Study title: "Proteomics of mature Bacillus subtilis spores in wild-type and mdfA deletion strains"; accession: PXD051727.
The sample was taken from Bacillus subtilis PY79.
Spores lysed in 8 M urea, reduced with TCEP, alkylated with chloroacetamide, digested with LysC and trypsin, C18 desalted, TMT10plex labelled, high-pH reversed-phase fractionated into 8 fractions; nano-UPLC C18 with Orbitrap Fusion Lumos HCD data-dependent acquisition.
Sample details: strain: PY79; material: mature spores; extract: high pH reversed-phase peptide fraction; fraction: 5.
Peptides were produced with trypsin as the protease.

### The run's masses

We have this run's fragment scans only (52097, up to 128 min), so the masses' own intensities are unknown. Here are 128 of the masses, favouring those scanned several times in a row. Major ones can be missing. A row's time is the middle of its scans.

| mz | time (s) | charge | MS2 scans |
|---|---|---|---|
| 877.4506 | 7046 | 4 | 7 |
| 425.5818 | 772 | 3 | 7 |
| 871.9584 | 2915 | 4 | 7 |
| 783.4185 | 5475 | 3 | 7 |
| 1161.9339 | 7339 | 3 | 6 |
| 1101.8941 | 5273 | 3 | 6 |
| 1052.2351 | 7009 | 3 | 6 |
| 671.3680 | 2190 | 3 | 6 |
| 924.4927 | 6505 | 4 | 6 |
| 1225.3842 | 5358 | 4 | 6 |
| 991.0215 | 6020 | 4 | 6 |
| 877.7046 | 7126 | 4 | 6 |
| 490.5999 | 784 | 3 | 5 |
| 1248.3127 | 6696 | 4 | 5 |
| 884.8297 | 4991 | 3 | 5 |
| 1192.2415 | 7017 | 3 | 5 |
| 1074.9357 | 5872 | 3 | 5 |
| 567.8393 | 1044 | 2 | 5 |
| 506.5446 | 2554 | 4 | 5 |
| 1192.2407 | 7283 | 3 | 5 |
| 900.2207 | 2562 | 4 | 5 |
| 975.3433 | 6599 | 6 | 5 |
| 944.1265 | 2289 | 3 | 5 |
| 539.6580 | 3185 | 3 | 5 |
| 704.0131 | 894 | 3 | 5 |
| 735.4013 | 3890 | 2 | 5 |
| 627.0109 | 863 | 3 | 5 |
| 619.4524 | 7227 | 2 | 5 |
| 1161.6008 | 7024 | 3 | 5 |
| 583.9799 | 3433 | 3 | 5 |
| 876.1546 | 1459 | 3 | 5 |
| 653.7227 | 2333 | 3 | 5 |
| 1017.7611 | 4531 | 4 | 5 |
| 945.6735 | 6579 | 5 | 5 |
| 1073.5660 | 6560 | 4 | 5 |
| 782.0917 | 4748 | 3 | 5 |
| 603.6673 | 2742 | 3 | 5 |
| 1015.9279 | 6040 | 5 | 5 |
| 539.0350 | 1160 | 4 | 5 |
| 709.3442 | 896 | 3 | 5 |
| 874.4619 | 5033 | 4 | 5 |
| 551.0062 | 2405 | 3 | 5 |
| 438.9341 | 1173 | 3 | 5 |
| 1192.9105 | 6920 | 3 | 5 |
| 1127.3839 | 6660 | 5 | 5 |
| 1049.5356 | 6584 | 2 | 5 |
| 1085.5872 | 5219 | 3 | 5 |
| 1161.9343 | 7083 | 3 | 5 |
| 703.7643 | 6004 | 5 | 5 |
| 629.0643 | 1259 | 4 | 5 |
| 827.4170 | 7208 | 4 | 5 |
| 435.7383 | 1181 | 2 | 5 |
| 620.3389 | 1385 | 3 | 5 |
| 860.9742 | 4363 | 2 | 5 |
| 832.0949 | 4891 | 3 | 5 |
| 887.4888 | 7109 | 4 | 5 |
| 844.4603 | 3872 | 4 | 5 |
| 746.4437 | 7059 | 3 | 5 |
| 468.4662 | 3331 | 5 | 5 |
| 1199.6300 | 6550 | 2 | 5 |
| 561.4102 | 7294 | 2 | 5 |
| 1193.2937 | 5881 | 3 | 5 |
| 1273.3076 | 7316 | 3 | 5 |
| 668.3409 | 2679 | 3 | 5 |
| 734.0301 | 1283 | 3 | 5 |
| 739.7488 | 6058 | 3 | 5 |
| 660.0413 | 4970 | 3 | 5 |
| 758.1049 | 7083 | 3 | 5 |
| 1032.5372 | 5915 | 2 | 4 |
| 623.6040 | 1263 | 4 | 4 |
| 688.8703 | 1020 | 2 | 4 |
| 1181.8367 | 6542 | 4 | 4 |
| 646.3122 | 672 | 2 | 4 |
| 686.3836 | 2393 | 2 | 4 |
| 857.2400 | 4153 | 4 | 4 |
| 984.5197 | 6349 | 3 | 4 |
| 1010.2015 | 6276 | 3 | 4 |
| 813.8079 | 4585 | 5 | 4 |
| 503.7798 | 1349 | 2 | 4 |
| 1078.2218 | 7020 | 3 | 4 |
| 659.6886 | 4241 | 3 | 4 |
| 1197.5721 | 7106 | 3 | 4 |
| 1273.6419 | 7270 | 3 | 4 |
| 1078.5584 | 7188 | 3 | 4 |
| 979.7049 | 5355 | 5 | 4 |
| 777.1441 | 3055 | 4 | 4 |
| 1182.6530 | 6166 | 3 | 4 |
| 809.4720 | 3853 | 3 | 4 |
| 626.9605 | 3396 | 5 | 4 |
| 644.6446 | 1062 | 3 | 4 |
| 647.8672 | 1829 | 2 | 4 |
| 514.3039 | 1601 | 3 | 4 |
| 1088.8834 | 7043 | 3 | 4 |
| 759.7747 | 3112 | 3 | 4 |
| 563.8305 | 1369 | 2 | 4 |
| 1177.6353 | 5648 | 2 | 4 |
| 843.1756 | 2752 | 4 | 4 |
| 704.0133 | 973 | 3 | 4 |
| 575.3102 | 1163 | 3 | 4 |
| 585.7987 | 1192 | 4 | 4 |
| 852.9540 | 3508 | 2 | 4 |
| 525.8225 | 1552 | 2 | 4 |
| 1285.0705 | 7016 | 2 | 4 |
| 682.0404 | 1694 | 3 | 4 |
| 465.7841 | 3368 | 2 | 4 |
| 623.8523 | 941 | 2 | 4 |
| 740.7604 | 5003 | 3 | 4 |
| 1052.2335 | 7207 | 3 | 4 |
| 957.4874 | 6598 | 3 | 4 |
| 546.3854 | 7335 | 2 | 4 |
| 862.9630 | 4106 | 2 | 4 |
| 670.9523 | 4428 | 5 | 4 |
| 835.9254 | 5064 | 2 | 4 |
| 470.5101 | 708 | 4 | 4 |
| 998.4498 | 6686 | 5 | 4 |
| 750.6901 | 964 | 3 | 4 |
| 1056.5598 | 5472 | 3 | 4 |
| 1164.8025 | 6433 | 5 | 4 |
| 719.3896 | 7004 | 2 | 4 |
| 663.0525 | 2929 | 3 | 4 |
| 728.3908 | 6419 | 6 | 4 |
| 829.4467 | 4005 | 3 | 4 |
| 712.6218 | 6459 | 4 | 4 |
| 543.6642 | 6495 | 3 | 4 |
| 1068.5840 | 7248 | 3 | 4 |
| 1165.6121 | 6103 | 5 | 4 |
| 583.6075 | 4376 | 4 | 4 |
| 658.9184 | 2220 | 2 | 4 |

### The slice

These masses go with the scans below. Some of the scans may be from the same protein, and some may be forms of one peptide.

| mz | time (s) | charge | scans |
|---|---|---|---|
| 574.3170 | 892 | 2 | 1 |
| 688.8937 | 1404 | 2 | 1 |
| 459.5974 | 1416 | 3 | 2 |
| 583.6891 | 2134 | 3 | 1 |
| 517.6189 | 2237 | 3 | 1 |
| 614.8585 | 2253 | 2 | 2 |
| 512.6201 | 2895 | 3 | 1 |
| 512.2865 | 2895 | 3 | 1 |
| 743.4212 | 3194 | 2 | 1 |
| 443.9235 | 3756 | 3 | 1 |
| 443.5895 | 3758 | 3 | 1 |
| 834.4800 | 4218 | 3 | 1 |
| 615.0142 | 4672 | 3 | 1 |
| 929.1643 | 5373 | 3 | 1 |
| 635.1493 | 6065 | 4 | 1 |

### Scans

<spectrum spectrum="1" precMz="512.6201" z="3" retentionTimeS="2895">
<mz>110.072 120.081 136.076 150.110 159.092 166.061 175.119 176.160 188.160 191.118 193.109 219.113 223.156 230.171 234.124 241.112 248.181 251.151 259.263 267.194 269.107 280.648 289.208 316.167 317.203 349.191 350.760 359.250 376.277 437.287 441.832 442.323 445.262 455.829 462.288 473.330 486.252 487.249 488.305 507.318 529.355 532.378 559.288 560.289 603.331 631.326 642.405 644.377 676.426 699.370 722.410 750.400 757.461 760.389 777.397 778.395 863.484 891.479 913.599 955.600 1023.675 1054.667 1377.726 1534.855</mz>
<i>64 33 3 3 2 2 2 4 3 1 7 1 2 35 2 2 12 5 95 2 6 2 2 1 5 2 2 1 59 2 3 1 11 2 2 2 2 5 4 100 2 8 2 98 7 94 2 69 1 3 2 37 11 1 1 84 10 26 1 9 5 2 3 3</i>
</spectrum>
Matched peaks: 376.277 y1 | 507.318 y2 | 644.377 y3 | 757.461 y4 | 317.203 b1 | 445.262 b2 | 560.289 b3 | 631.326 b4 | 778.395 b5 | 891.479 b6 | 359.250 y1-NH3 | 760.389 b5-H2O | 289.208 a1 | 603.331 a4 | 750.400 a5 | 863.484 a6 | 1534.855 prec | 191.118 int AF-CO | 219.113 int AF | 223.156 int LH-CO | 241.112 int HM-CO | 251.151 int LH | 269.107 int HM | 110.072 imm(H) | 120.081 imm(F) | 230.171 cleaved tag
Proposed peptide: [+229.1629]-SQDAFLHMK[+229.1629] with an M+1 precursor (0.99)

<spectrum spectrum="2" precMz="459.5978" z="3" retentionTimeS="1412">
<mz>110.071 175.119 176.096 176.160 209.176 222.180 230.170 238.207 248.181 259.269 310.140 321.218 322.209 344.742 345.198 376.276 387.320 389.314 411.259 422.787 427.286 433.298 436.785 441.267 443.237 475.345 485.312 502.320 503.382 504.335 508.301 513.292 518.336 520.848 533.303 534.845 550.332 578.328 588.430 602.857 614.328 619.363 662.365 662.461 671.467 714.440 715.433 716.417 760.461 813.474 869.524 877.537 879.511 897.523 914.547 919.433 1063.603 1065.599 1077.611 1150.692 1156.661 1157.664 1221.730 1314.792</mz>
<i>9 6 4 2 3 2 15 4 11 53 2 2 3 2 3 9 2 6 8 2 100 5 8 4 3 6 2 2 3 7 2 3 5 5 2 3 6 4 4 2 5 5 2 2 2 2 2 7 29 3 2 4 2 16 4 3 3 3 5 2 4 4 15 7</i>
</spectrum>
Matched peaks: 376.276 y1 | 475.345 y2 | 588.430 y3 | 671.467 y4-CH4SO | 441.267 b2-CH4SO | 578.328 b3-CH4SO | 614.328 a3 | 110.071 imm(H) | 230.170 cleaved tag
Proposed peptide: [+229.1629]-M[+15.9949]QHM[+15.9949]LVK[+229.1629] (0.90)

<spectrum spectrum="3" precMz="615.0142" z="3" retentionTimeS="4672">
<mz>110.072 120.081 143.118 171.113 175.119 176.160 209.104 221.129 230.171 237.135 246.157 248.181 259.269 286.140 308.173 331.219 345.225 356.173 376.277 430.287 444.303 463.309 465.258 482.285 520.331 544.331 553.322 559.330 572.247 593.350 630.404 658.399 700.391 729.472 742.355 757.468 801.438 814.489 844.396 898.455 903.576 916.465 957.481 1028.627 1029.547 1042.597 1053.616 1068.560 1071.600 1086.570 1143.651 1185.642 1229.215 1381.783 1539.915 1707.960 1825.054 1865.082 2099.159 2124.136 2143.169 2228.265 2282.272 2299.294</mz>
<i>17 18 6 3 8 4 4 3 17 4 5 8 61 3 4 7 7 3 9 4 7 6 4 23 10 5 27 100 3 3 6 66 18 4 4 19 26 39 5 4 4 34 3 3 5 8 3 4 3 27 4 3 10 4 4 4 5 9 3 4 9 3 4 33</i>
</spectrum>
Matched peaks: 175.119 y1 | 246.157 y2 | 345.225 y3 | 482.285 y4 | 553.322 y5 | 700.391 y6 | 801.438 y7 | 916.465 y8 | 1029.547 y9 | 1086.570 y10 | 1185.642 y11 | 331.219 b1 | 444.303 b2 | 559.330 b3 | 658.399 b4 | 757.468 b5 | 814.489 b6 | 1042.597 b8 | 1143.651 b9 | 465.258 y4-NH3 | 898.455 y8-H2O | 1068.560 y10-H2O | 630.404 a4 | 729.472 a5 | 143.118 int GL-CO | 171.113 int GL | 209.104 int AH | 237.135 int HV | 286.140 int GLD | 308.173 int AHV | 356.173 int FAH | 110.072 imm(H) | 120.081 imm(F) | 230.171 cleaved tag
Proposed peptide: [+229.1629]-TLDVVGLDTFAHVAR (0.99)

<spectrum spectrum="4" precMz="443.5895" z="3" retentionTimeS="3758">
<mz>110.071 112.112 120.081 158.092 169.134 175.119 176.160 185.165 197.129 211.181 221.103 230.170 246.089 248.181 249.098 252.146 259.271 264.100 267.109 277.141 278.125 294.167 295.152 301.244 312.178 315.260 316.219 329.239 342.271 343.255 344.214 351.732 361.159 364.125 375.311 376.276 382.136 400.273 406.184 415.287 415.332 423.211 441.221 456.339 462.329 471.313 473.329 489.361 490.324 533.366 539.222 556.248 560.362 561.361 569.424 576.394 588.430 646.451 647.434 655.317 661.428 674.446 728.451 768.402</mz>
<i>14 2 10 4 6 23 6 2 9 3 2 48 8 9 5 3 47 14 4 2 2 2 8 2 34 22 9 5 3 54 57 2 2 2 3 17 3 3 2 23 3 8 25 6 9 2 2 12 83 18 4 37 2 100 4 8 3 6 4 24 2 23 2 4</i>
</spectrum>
Matched peaks: 175.119 y1 | 312.178 y2 | 441.221 y3 | 556.248 y4 | 655.317 y5 | 768.402 y6 | 343.255 b1 | 490.324 b2 | 561.361 b3 | 674.446 b4 | 158.092 y1-NH3 | 294.167 y2-H2O | 295.152 y2-NH3 | 423.211 y3-H2O | 539.222 y4-NH3 | 315.260 a1 | 462.329 a2 | 533.366 a3 | 646.451 a4 | 249.098 int EH-H2O | 267.109 int EH | 364.125 int DEH-H2O | 382.136 int DEH | 110.071 imm(H) | 120.081 imm(F) | 230.170 cleaved tag
Proposed peptide: [+229.1629]-IFALVDEHR (0.99)

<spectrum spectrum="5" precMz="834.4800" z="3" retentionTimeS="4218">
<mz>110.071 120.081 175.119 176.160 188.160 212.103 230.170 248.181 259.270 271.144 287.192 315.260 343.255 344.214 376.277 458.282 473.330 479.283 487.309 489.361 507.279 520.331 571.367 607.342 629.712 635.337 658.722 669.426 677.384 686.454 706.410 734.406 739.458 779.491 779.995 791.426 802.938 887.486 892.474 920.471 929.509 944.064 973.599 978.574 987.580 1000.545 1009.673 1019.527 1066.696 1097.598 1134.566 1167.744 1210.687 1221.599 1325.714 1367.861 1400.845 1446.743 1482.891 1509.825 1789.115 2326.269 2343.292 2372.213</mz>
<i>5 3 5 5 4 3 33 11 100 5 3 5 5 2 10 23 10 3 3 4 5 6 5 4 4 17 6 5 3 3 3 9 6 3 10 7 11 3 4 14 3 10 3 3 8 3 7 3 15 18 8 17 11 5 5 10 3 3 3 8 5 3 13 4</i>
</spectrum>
Matched peaks: 376.277 y1 | 473.330 y2 | 686.454 y4 | 1009.673 y7 | 1066.696 y8 | 1167.744 y9 | 1367.861 y11 | 1482.891 y12 | 287.192 b1 | 344.214 b2 | 507.279 b3 | 635.337 b4 | 734.406 b5 | 791.426 b6 | 920.471 b7 | 1134.566 b9 | 1221.599 b10 | 669.426 y4-NH3 | 479.283 a3 | 607.342 a4 | 706.410 a5 | 892.474 a7 | 230.170 cleaved tag
Proposed peptide: [+229.1629]-GGYQVGEVDSITGPLIGRPK[+229.1629] (0.99)

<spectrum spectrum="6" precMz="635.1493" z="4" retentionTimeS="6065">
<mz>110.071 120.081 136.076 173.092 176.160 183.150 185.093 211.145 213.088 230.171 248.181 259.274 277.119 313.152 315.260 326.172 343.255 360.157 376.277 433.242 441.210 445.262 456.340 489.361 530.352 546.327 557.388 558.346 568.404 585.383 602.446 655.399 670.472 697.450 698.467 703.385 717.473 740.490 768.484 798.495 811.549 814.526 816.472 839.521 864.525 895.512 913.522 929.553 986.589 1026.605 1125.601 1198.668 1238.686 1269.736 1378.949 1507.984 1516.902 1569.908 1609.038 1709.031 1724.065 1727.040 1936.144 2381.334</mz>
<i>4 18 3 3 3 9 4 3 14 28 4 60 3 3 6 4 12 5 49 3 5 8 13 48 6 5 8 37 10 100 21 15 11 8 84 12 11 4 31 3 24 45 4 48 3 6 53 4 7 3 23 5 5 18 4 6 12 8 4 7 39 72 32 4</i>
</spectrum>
Matched peaks: 376.277 y1 | 489.361 y2 | 602.446 y3 | 717.473 y4 | 814.526 y5 | 929.553 y6 | 1516.902 y9 | 1727.040 y11 | 343.255 b1 | 456.340 b2 | 585.383 b3 | 698.467 b4 | 811.549 b5 | 1378.949 b8 | 1507.984 b9 | 1609.038 b10 | 1724.065 b11 | 1936.144 b13 | 1709.031 y11-H2O | 315.260 a1 | 557.388 a3 | 670.472 a4 | 183.150 int IP-CO | 185.093 int DP-CO | 211.145 int IP | 213.088 int DP | 326.172 int PDI | 568.404 int PIK[+229.1629] | 697.450 int PIK[+229.1629]E | 703.385 int K[+229.1629]ETD | 798.495 int PIK[+229.1629]ET | 913.522 int PIK[+229.1629]ETD | 230.171 cleaved tag
Proposed peptide: [+229.1629]-LLEIIPIK[+229.1629]ETDPDILK[+229.1629] (0.99)

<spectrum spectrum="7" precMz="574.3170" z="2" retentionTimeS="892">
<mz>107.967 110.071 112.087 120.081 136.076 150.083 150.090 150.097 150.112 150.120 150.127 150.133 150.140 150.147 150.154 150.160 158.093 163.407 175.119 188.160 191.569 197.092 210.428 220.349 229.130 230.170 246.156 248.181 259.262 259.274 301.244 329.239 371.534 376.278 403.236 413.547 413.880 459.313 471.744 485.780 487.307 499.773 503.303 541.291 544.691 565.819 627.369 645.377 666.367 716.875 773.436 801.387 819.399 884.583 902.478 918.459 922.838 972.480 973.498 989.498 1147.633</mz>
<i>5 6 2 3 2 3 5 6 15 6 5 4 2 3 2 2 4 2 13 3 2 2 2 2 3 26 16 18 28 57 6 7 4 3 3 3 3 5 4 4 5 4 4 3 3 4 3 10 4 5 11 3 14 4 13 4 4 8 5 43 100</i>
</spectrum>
Matched peaks: 175.119 y1 | 246.156 y2 | 819.399 y8 | 329.239 b1 | 487.307 b3 | 645.377 b5 | 773.436 b6 | 902.478 b7 | 158.093 y1-NH3 | 229.130 y2-NH3 | 801.387 y8-H2O | 627.369 b5-H2O | 301.244 a1 | 459.313 a3 | 1147.633 prec | 112.087 imm(R-NH3) | 230.170 cleaved tag
Proposed peptide: [+229.1629]-VSASAQEAR (0.99)

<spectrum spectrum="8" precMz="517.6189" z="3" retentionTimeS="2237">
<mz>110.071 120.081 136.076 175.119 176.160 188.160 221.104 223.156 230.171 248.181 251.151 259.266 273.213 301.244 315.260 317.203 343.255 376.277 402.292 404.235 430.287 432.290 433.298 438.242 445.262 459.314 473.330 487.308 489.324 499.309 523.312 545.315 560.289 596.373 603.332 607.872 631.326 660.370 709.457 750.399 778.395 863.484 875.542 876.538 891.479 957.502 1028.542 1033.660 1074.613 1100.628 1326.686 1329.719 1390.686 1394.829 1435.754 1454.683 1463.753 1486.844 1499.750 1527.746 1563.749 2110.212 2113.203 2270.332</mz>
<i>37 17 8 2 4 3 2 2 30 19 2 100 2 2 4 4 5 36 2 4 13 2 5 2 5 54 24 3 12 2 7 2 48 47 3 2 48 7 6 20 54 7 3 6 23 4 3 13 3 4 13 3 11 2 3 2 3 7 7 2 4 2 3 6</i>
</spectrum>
Matched peaks: 376.277 y1 | 523.312 y2 | 660.370 y3 | 317.203 b1 | 445.262 b2 | 560.289 b3 | 631.326 b4 | 778.395 b5 | 891.479 b6 | 1028.542 b7 | 459.314 y2-CH4SO | 596.373 y3-CH4SO | 709.457 y4-CH4SO | 603.332 a4 | 750.399 a5 | 863.484 a6 | 110.071 imm(H) | 120.081 imm(F) | 230.171 cleaved tag
Proposed peptide: [+229.1629]-SQDAFLHM[+15.9949]K[+229.1629] (0.99)

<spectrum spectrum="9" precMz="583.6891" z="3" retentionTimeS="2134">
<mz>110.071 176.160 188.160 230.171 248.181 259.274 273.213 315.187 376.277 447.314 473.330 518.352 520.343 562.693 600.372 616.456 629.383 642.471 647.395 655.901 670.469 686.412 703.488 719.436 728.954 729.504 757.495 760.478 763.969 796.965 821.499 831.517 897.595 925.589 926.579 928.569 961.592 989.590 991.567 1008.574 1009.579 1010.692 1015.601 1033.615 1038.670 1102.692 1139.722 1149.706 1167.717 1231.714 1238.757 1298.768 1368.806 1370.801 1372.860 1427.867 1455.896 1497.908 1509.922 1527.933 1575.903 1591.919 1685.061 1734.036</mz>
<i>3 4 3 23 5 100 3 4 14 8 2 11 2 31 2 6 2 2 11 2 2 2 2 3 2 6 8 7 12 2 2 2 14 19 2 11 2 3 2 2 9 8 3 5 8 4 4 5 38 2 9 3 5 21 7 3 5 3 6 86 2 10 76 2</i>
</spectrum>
Matched peaks: 376.277 y1 | 447.314 y2 | 518.352 y3 | 647.395 y4 | 760.478 y5 | 831.517 y6 | 928.569 y7 | 1015.601 y8 | 1372.860 y9 | 821.499 b3 | 989.590 b5 | 1231.714 b7 | 629.383 y4-H2O | 670.469 b2-CH4SO | 757.495 b3-CH4SO | 925.589 b5-CH4SO | 1038.670 b6-CH4SO | 1167.717 b7-CH4SO | 1238.757 b8-CH4SO | 961.592 a5 | 230.171 cleaved tag
Proposed peptide: [+229.1629]-M[+15.9949]K[+229.1629]SPALEAAK[+229.1629] (0.90)

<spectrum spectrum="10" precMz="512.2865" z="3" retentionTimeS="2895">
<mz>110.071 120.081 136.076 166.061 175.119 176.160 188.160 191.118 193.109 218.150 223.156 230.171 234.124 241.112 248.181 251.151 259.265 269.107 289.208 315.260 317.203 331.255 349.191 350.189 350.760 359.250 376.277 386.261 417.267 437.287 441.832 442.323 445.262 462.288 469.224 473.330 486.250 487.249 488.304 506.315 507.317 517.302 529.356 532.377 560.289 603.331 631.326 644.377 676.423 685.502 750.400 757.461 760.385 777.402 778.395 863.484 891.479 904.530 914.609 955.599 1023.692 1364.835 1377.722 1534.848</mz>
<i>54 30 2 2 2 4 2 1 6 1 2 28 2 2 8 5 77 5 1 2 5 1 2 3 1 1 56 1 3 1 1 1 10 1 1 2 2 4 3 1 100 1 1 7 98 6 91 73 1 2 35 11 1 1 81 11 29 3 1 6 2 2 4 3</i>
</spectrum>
Against scan 8, this peptide measures about 16.00 Da lighter. Shared peaks include scan 8's b1, b2, b3, b4, b5, b6 and y1. Moved by the same mass: scan 8's y2 to 507.317, y3 to 644.377.
Matched peaks: 376.277 y1 | 507.317 y2 | 644.377 y3 | 757.461 y4 | 904.530 y5 | 317.203 b1 | 445.262 b2 | 560.289 b3 | 631.326 b4 | 778.395 b5 | 891.479 b6 | 359.250 y1-NH3 | 760.385 b5-H2O | 289.208 a1 | 417.267 a2 | 603.331 a4 | 750.400 a5 | 863.484 a6 | 1534.848 prec | 223.156 int LH-CO | 241.112 int HM-CO | 251.151 int LH | 269.107 int HM | 110.071 imm(H) | 120.081 imm(F) | 230.171 cleaved tag
Proposed peptide: [+229.1629]-SQDAFLHMK[+229.1629] (0.99)

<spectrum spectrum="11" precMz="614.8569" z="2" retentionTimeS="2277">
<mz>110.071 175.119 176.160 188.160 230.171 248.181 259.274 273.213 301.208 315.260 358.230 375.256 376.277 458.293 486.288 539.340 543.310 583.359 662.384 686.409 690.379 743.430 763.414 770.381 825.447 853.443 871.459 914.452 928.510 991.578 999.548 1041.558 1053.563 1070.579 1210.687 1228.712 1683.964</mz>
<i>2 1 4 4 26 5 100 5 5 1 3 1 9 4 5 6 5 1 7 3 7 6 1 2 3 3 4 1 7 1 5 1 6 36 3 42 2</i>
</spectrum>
Matched peaks: 376.277 y1 | 539.340 y2 | 686.409 y3 | 743.430 y4 | 928.510 y6 | 301.208 b1 | 358.230 b2 | 486.288 b3 | 543.310 b4 | 690.379 b5 | 853.443 b6 | 273.213 a1 | 458.293 a3 | 662.384 a5 | 825.447 a6 | 1228.712 prec | 230.171 cleaved tag
Proposed peptide: [+229.1629]-AGQGFYK[+229.1629] (0.99)

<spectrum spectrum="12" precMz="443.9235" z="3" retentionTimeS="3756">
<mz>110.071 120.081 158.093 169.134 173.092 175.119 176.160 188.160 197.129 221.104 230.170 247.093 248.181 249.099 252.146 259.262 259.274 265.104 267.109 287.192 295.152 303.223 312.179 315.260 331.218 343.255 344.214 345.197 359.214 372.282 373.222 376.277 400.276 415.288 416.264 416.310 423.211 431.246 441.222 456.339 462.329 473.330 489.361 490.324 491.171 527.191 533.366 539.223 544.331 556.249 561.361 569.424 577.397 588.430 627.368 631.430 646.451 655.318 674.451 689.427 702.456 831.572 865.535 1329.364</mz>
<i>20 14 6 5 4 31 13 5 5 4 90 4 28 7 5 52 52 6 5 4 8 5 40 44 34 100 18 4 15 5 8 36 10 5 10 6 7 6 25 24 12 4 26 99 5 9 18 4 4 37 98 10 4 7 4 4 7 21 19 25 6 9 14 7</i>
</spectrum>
Matched peaks: 175.119 y1 | 312.179 y2 | 441.222 y3 | 556.249 y4 | 655.318 y5 | 343.255 b1 | 490.324 b2 | 561.361 b3 | 674.451 b4 | 158.093 y1-NH3 | 295.152 y2-NH3 | 423.211 y3-H2O | 539.223 y4-NH3 | 315.260 a1 | 462.329 a2 | 533.366 a3 | 646.451 a4 | 249.099 int EH-H2O | 267.109 int EH | 110.071 imm(H) | 120.081 imm(F) | 230.170 cleaved tag
Proposed peptide: [+229.1629]-IFALVDEHR with an M+1 precursor (0.99)

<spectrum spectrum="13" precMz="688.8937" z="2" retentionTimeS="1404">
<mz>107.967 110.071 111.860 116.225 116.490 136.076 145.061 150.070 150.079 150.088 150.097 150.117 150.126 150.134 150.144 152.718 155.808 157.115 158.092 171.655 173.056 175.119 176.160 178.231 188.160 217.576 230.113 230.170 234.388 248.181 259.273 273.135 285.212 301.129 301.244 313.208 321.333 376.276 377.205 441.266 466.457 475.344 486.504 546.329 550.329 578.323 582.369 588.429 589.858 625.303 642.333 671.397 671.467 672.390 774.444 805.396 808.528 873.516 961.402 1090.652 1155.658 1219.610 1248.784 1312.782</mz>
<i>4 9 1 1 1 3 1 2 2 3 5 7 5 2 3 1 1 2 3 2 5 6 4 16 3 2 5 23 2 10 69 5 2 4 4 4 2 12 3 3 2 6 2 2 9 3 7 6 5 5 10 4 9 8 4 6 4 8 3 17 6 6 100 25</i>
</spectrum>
The same neutral mass as scan 2, in a different charge state and at about the same time. Shared peaks include that scan's y1, y2 and y3.
Matched peaks: 376.276 y1 | 475.344 y2 | 588.429 y3 | 377.205 b1 | 671.467 y4-CH4SO | 808.528 y5-CH4SO | 441.266 b2-CH4SO | 578.323 b3-CH4SO | 625.303 b3-NH3 | 110.071 imm(H) | 230.170 cleaved tag
Proposed peptide: [+229.1629]-M[+15.9949]QHM[+15.9949]LVK[+229.1629] (0.90)

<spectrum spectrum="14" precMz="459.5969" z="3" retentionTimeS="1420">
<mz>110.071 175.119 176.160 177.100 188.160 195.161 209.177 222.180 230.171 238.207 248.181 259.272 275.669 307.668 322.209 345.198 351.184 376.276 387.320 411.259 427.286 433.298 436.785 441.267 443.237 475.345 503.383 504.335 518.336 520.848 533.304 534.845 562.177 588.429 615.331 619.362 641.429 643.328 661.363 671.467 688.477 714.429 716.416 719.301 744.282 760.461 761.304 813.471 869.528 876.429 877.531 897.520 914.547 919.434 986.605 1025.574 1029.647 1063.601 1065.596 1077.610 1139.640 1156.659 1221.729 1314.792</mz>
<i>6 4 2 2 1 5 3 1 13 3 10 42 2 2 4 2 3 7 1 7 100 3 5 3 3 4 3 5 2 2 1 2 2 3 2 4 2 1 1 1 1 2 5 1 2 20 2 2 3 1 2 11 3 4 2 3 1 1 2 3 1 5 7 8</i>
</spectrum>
The same precursor as scan 2 and at about the same time. The peaks in common include that scan's y1, y2 and y3.
Matched peaks: 376.276 y1 | 475.345 y2 | 588.429 y3 | 671.467 y4-CH4SO | 441.267 b2-CH4SO | 110.071 imm(H) | 230.171 cleaved tag
Proposed peptide: [+229.1629]-M[+15.9949]QHM[+15.9949]LVK[+229.1629] (0.90)

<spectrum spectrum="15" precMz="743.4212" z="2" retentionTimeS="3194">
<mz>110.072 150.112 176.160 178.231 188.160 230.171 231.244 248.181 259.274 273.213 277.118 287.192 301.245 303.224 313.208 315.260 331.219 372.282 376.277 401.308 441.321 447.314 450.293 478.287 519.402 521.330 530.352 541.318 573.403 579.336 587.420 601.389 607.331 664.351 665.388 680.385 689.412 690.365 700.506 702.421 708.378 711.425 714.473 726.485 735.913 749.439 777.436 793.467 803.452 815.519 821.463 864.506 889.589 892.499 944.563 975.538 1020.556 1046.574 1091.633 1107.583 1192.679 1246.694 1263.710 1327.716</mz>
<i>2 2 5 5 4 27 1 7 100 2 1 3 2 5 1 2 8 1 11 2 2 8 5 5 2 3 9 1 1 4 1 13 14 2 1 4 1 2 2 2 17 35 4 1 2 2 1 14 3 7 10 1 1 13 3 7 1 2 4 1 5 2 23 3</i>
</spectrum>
Matched peaks: 376.277 y1 | 447.314 y2 | 665.388 y4 | 331.219 b1 | 478.287 b2 | 607.331 b3 | 708.378 b4 | 821.463 b5 | 892.499 b6 | 530.352 y3-CH4SO | 601.389 y4-CH4SO | 714.473 y5-CH4SO | 815.519 y6-CH4SO | 944.563 y7-CH4SO | 1091.633 y8-CH4SO | 690.365 b4-H2O | 803.452 b5-H2O | 975.538 b7-CH4SO | 1046.574 b8-CH4SO | 303.224 a1 | 450.293 a2 | 579.336 a3 | 680.385 a4 | 793.467 a5 | 864.506 a6 | 711.425 prec-CH4SO++ | 230.171 cleaved tag
Proposed peptide: [+229.1629]-TFETIAM[+15.9949]AK[+229.1629] (0.99)

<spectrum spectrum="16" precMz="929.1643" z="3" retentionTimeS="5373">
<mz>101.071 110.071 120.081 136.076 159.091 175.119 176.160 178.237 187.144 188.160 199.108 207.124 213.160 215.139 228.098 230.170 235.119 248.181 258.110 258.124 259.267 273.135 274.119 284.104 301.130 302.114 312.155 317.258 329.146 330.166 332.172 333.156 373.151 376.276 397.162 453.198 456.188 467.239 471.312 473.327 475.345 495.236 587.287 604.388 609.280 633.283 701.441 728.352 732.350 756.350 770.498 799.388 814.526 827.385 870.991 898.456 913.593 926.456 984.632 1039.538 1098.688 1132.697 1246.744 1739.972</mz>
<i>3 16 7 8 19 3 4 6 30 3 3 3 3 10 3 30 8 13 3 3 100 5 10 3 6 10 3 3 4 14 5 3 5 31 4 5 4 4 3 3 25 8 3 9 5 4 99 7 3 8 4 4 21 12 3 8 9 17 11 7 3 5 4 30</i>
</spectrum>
Matched peaks: 376.276 y1 | 475.345 y2 | 604.388 y3 | 701.441 y4 | 814.526 y5 | 913.593 y6 | 984.632 y7 | 1739.972 y13 | 215.139 b2 | 330.166 b3 | 587.287 b5 | 312.155 b3-H2O | 187.144 a2 | 207.124 int PH-CO | 213.160 int VL | 235.119 int PH | 258.124 int WA | 273.135 int HY-CO | 274.119 int DW-CO | 301.130 int HY | 302.114 int DW | 332.172 int PPH | 333.156 int NFA | 373.151 int DWA | 495.236 int PPHY | 609.280 int PPHYN | 756.350 int PPHYNF | 110.071 imm(H) | 120.081 imm(F) | 136.076 imm(Y) | 159.091 imm(W) | 230.170 cleaved tag
Proposed peptide: TLDWATSSAIPPHYNFAVLPEVK[+229.1629] (0.99)

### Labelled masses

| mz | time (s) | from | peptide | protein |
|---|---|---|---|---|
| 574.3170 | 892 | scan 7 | [+229.1629]-VSASAQEAR | fadN |
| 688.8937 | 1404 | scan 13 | [+229.1629]-M[+15.9949]QHM[+15.9949]LVK[+229.1629] | fadN |
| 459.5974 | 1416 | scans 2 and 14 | [+229.1629]-M[+15.9949]QHM[+15.9949]LVK[+229.1629] | fadN |
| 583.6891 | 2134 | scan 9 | [+229.1629]-M[+15.9949]K[+229.1629]SPALEAAK[+229.1629] | fadN |
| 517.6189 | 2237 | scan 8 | [+229.1629]-SQDAFLHM[+15.9949]K[+229.1629] | qoxB |
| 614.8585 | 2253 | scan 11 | [+229.1629]-AGQGFYK[+229.1629] | fadN |
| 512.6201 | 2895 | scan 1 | [+229.1629]-SQDAFLHMK[+229.1629] with an M+1 precursor | qoxB |
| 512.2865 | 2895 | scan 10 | [+229.1629]-SQDAFLHMK[+229.1629] | qoxB |
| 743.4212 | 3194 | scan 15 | [+229.1629]-TFETIAM[+15.9949]AK[+229.1629] | fadN |
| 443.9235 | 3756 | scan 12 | [+229.1629]-IFALVDEHR with an M+1 precursor | fadN |
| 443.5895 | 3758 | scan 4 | [+229.1629]-IFALVDEHR | fadN |
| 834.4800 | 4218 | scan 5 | [+229.1629]-GGYQVGEVDSITGPLIGRPK[+229.1629] | fadN |
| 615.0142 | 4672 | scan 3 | [+229.1629]-TLDVVGLDTFAHVAR | fadN |
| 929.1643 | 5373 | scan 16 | TLDWATSSAIPPHYNFAVLPEVK[+229.1629] | qoxB |
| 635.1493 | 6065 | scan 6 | [+229.1629]-LLEIIPIK[+229.1629]ETDPDILK[+229.1629] | fadN |

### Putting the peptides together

- Scans 1, 8, 10 and 16: 2 peptides of Quinol oxidase subunit 1 (qoxB, P34956). These scans cover residues 534-565 of its 649 residues.
- Scans 2, 3, 4, 5, 6, 7, 9, 11, 12, 13, 14 and 15: 9 peptides of Probable 3-hydroxyacyl-CoA dehydrogenase (fadN, O32178). These scans cover residues 118-126, 170-185, 228-247, 253-267, 300-306, 328-337, 642-659 and 777-783 of its 789 residues.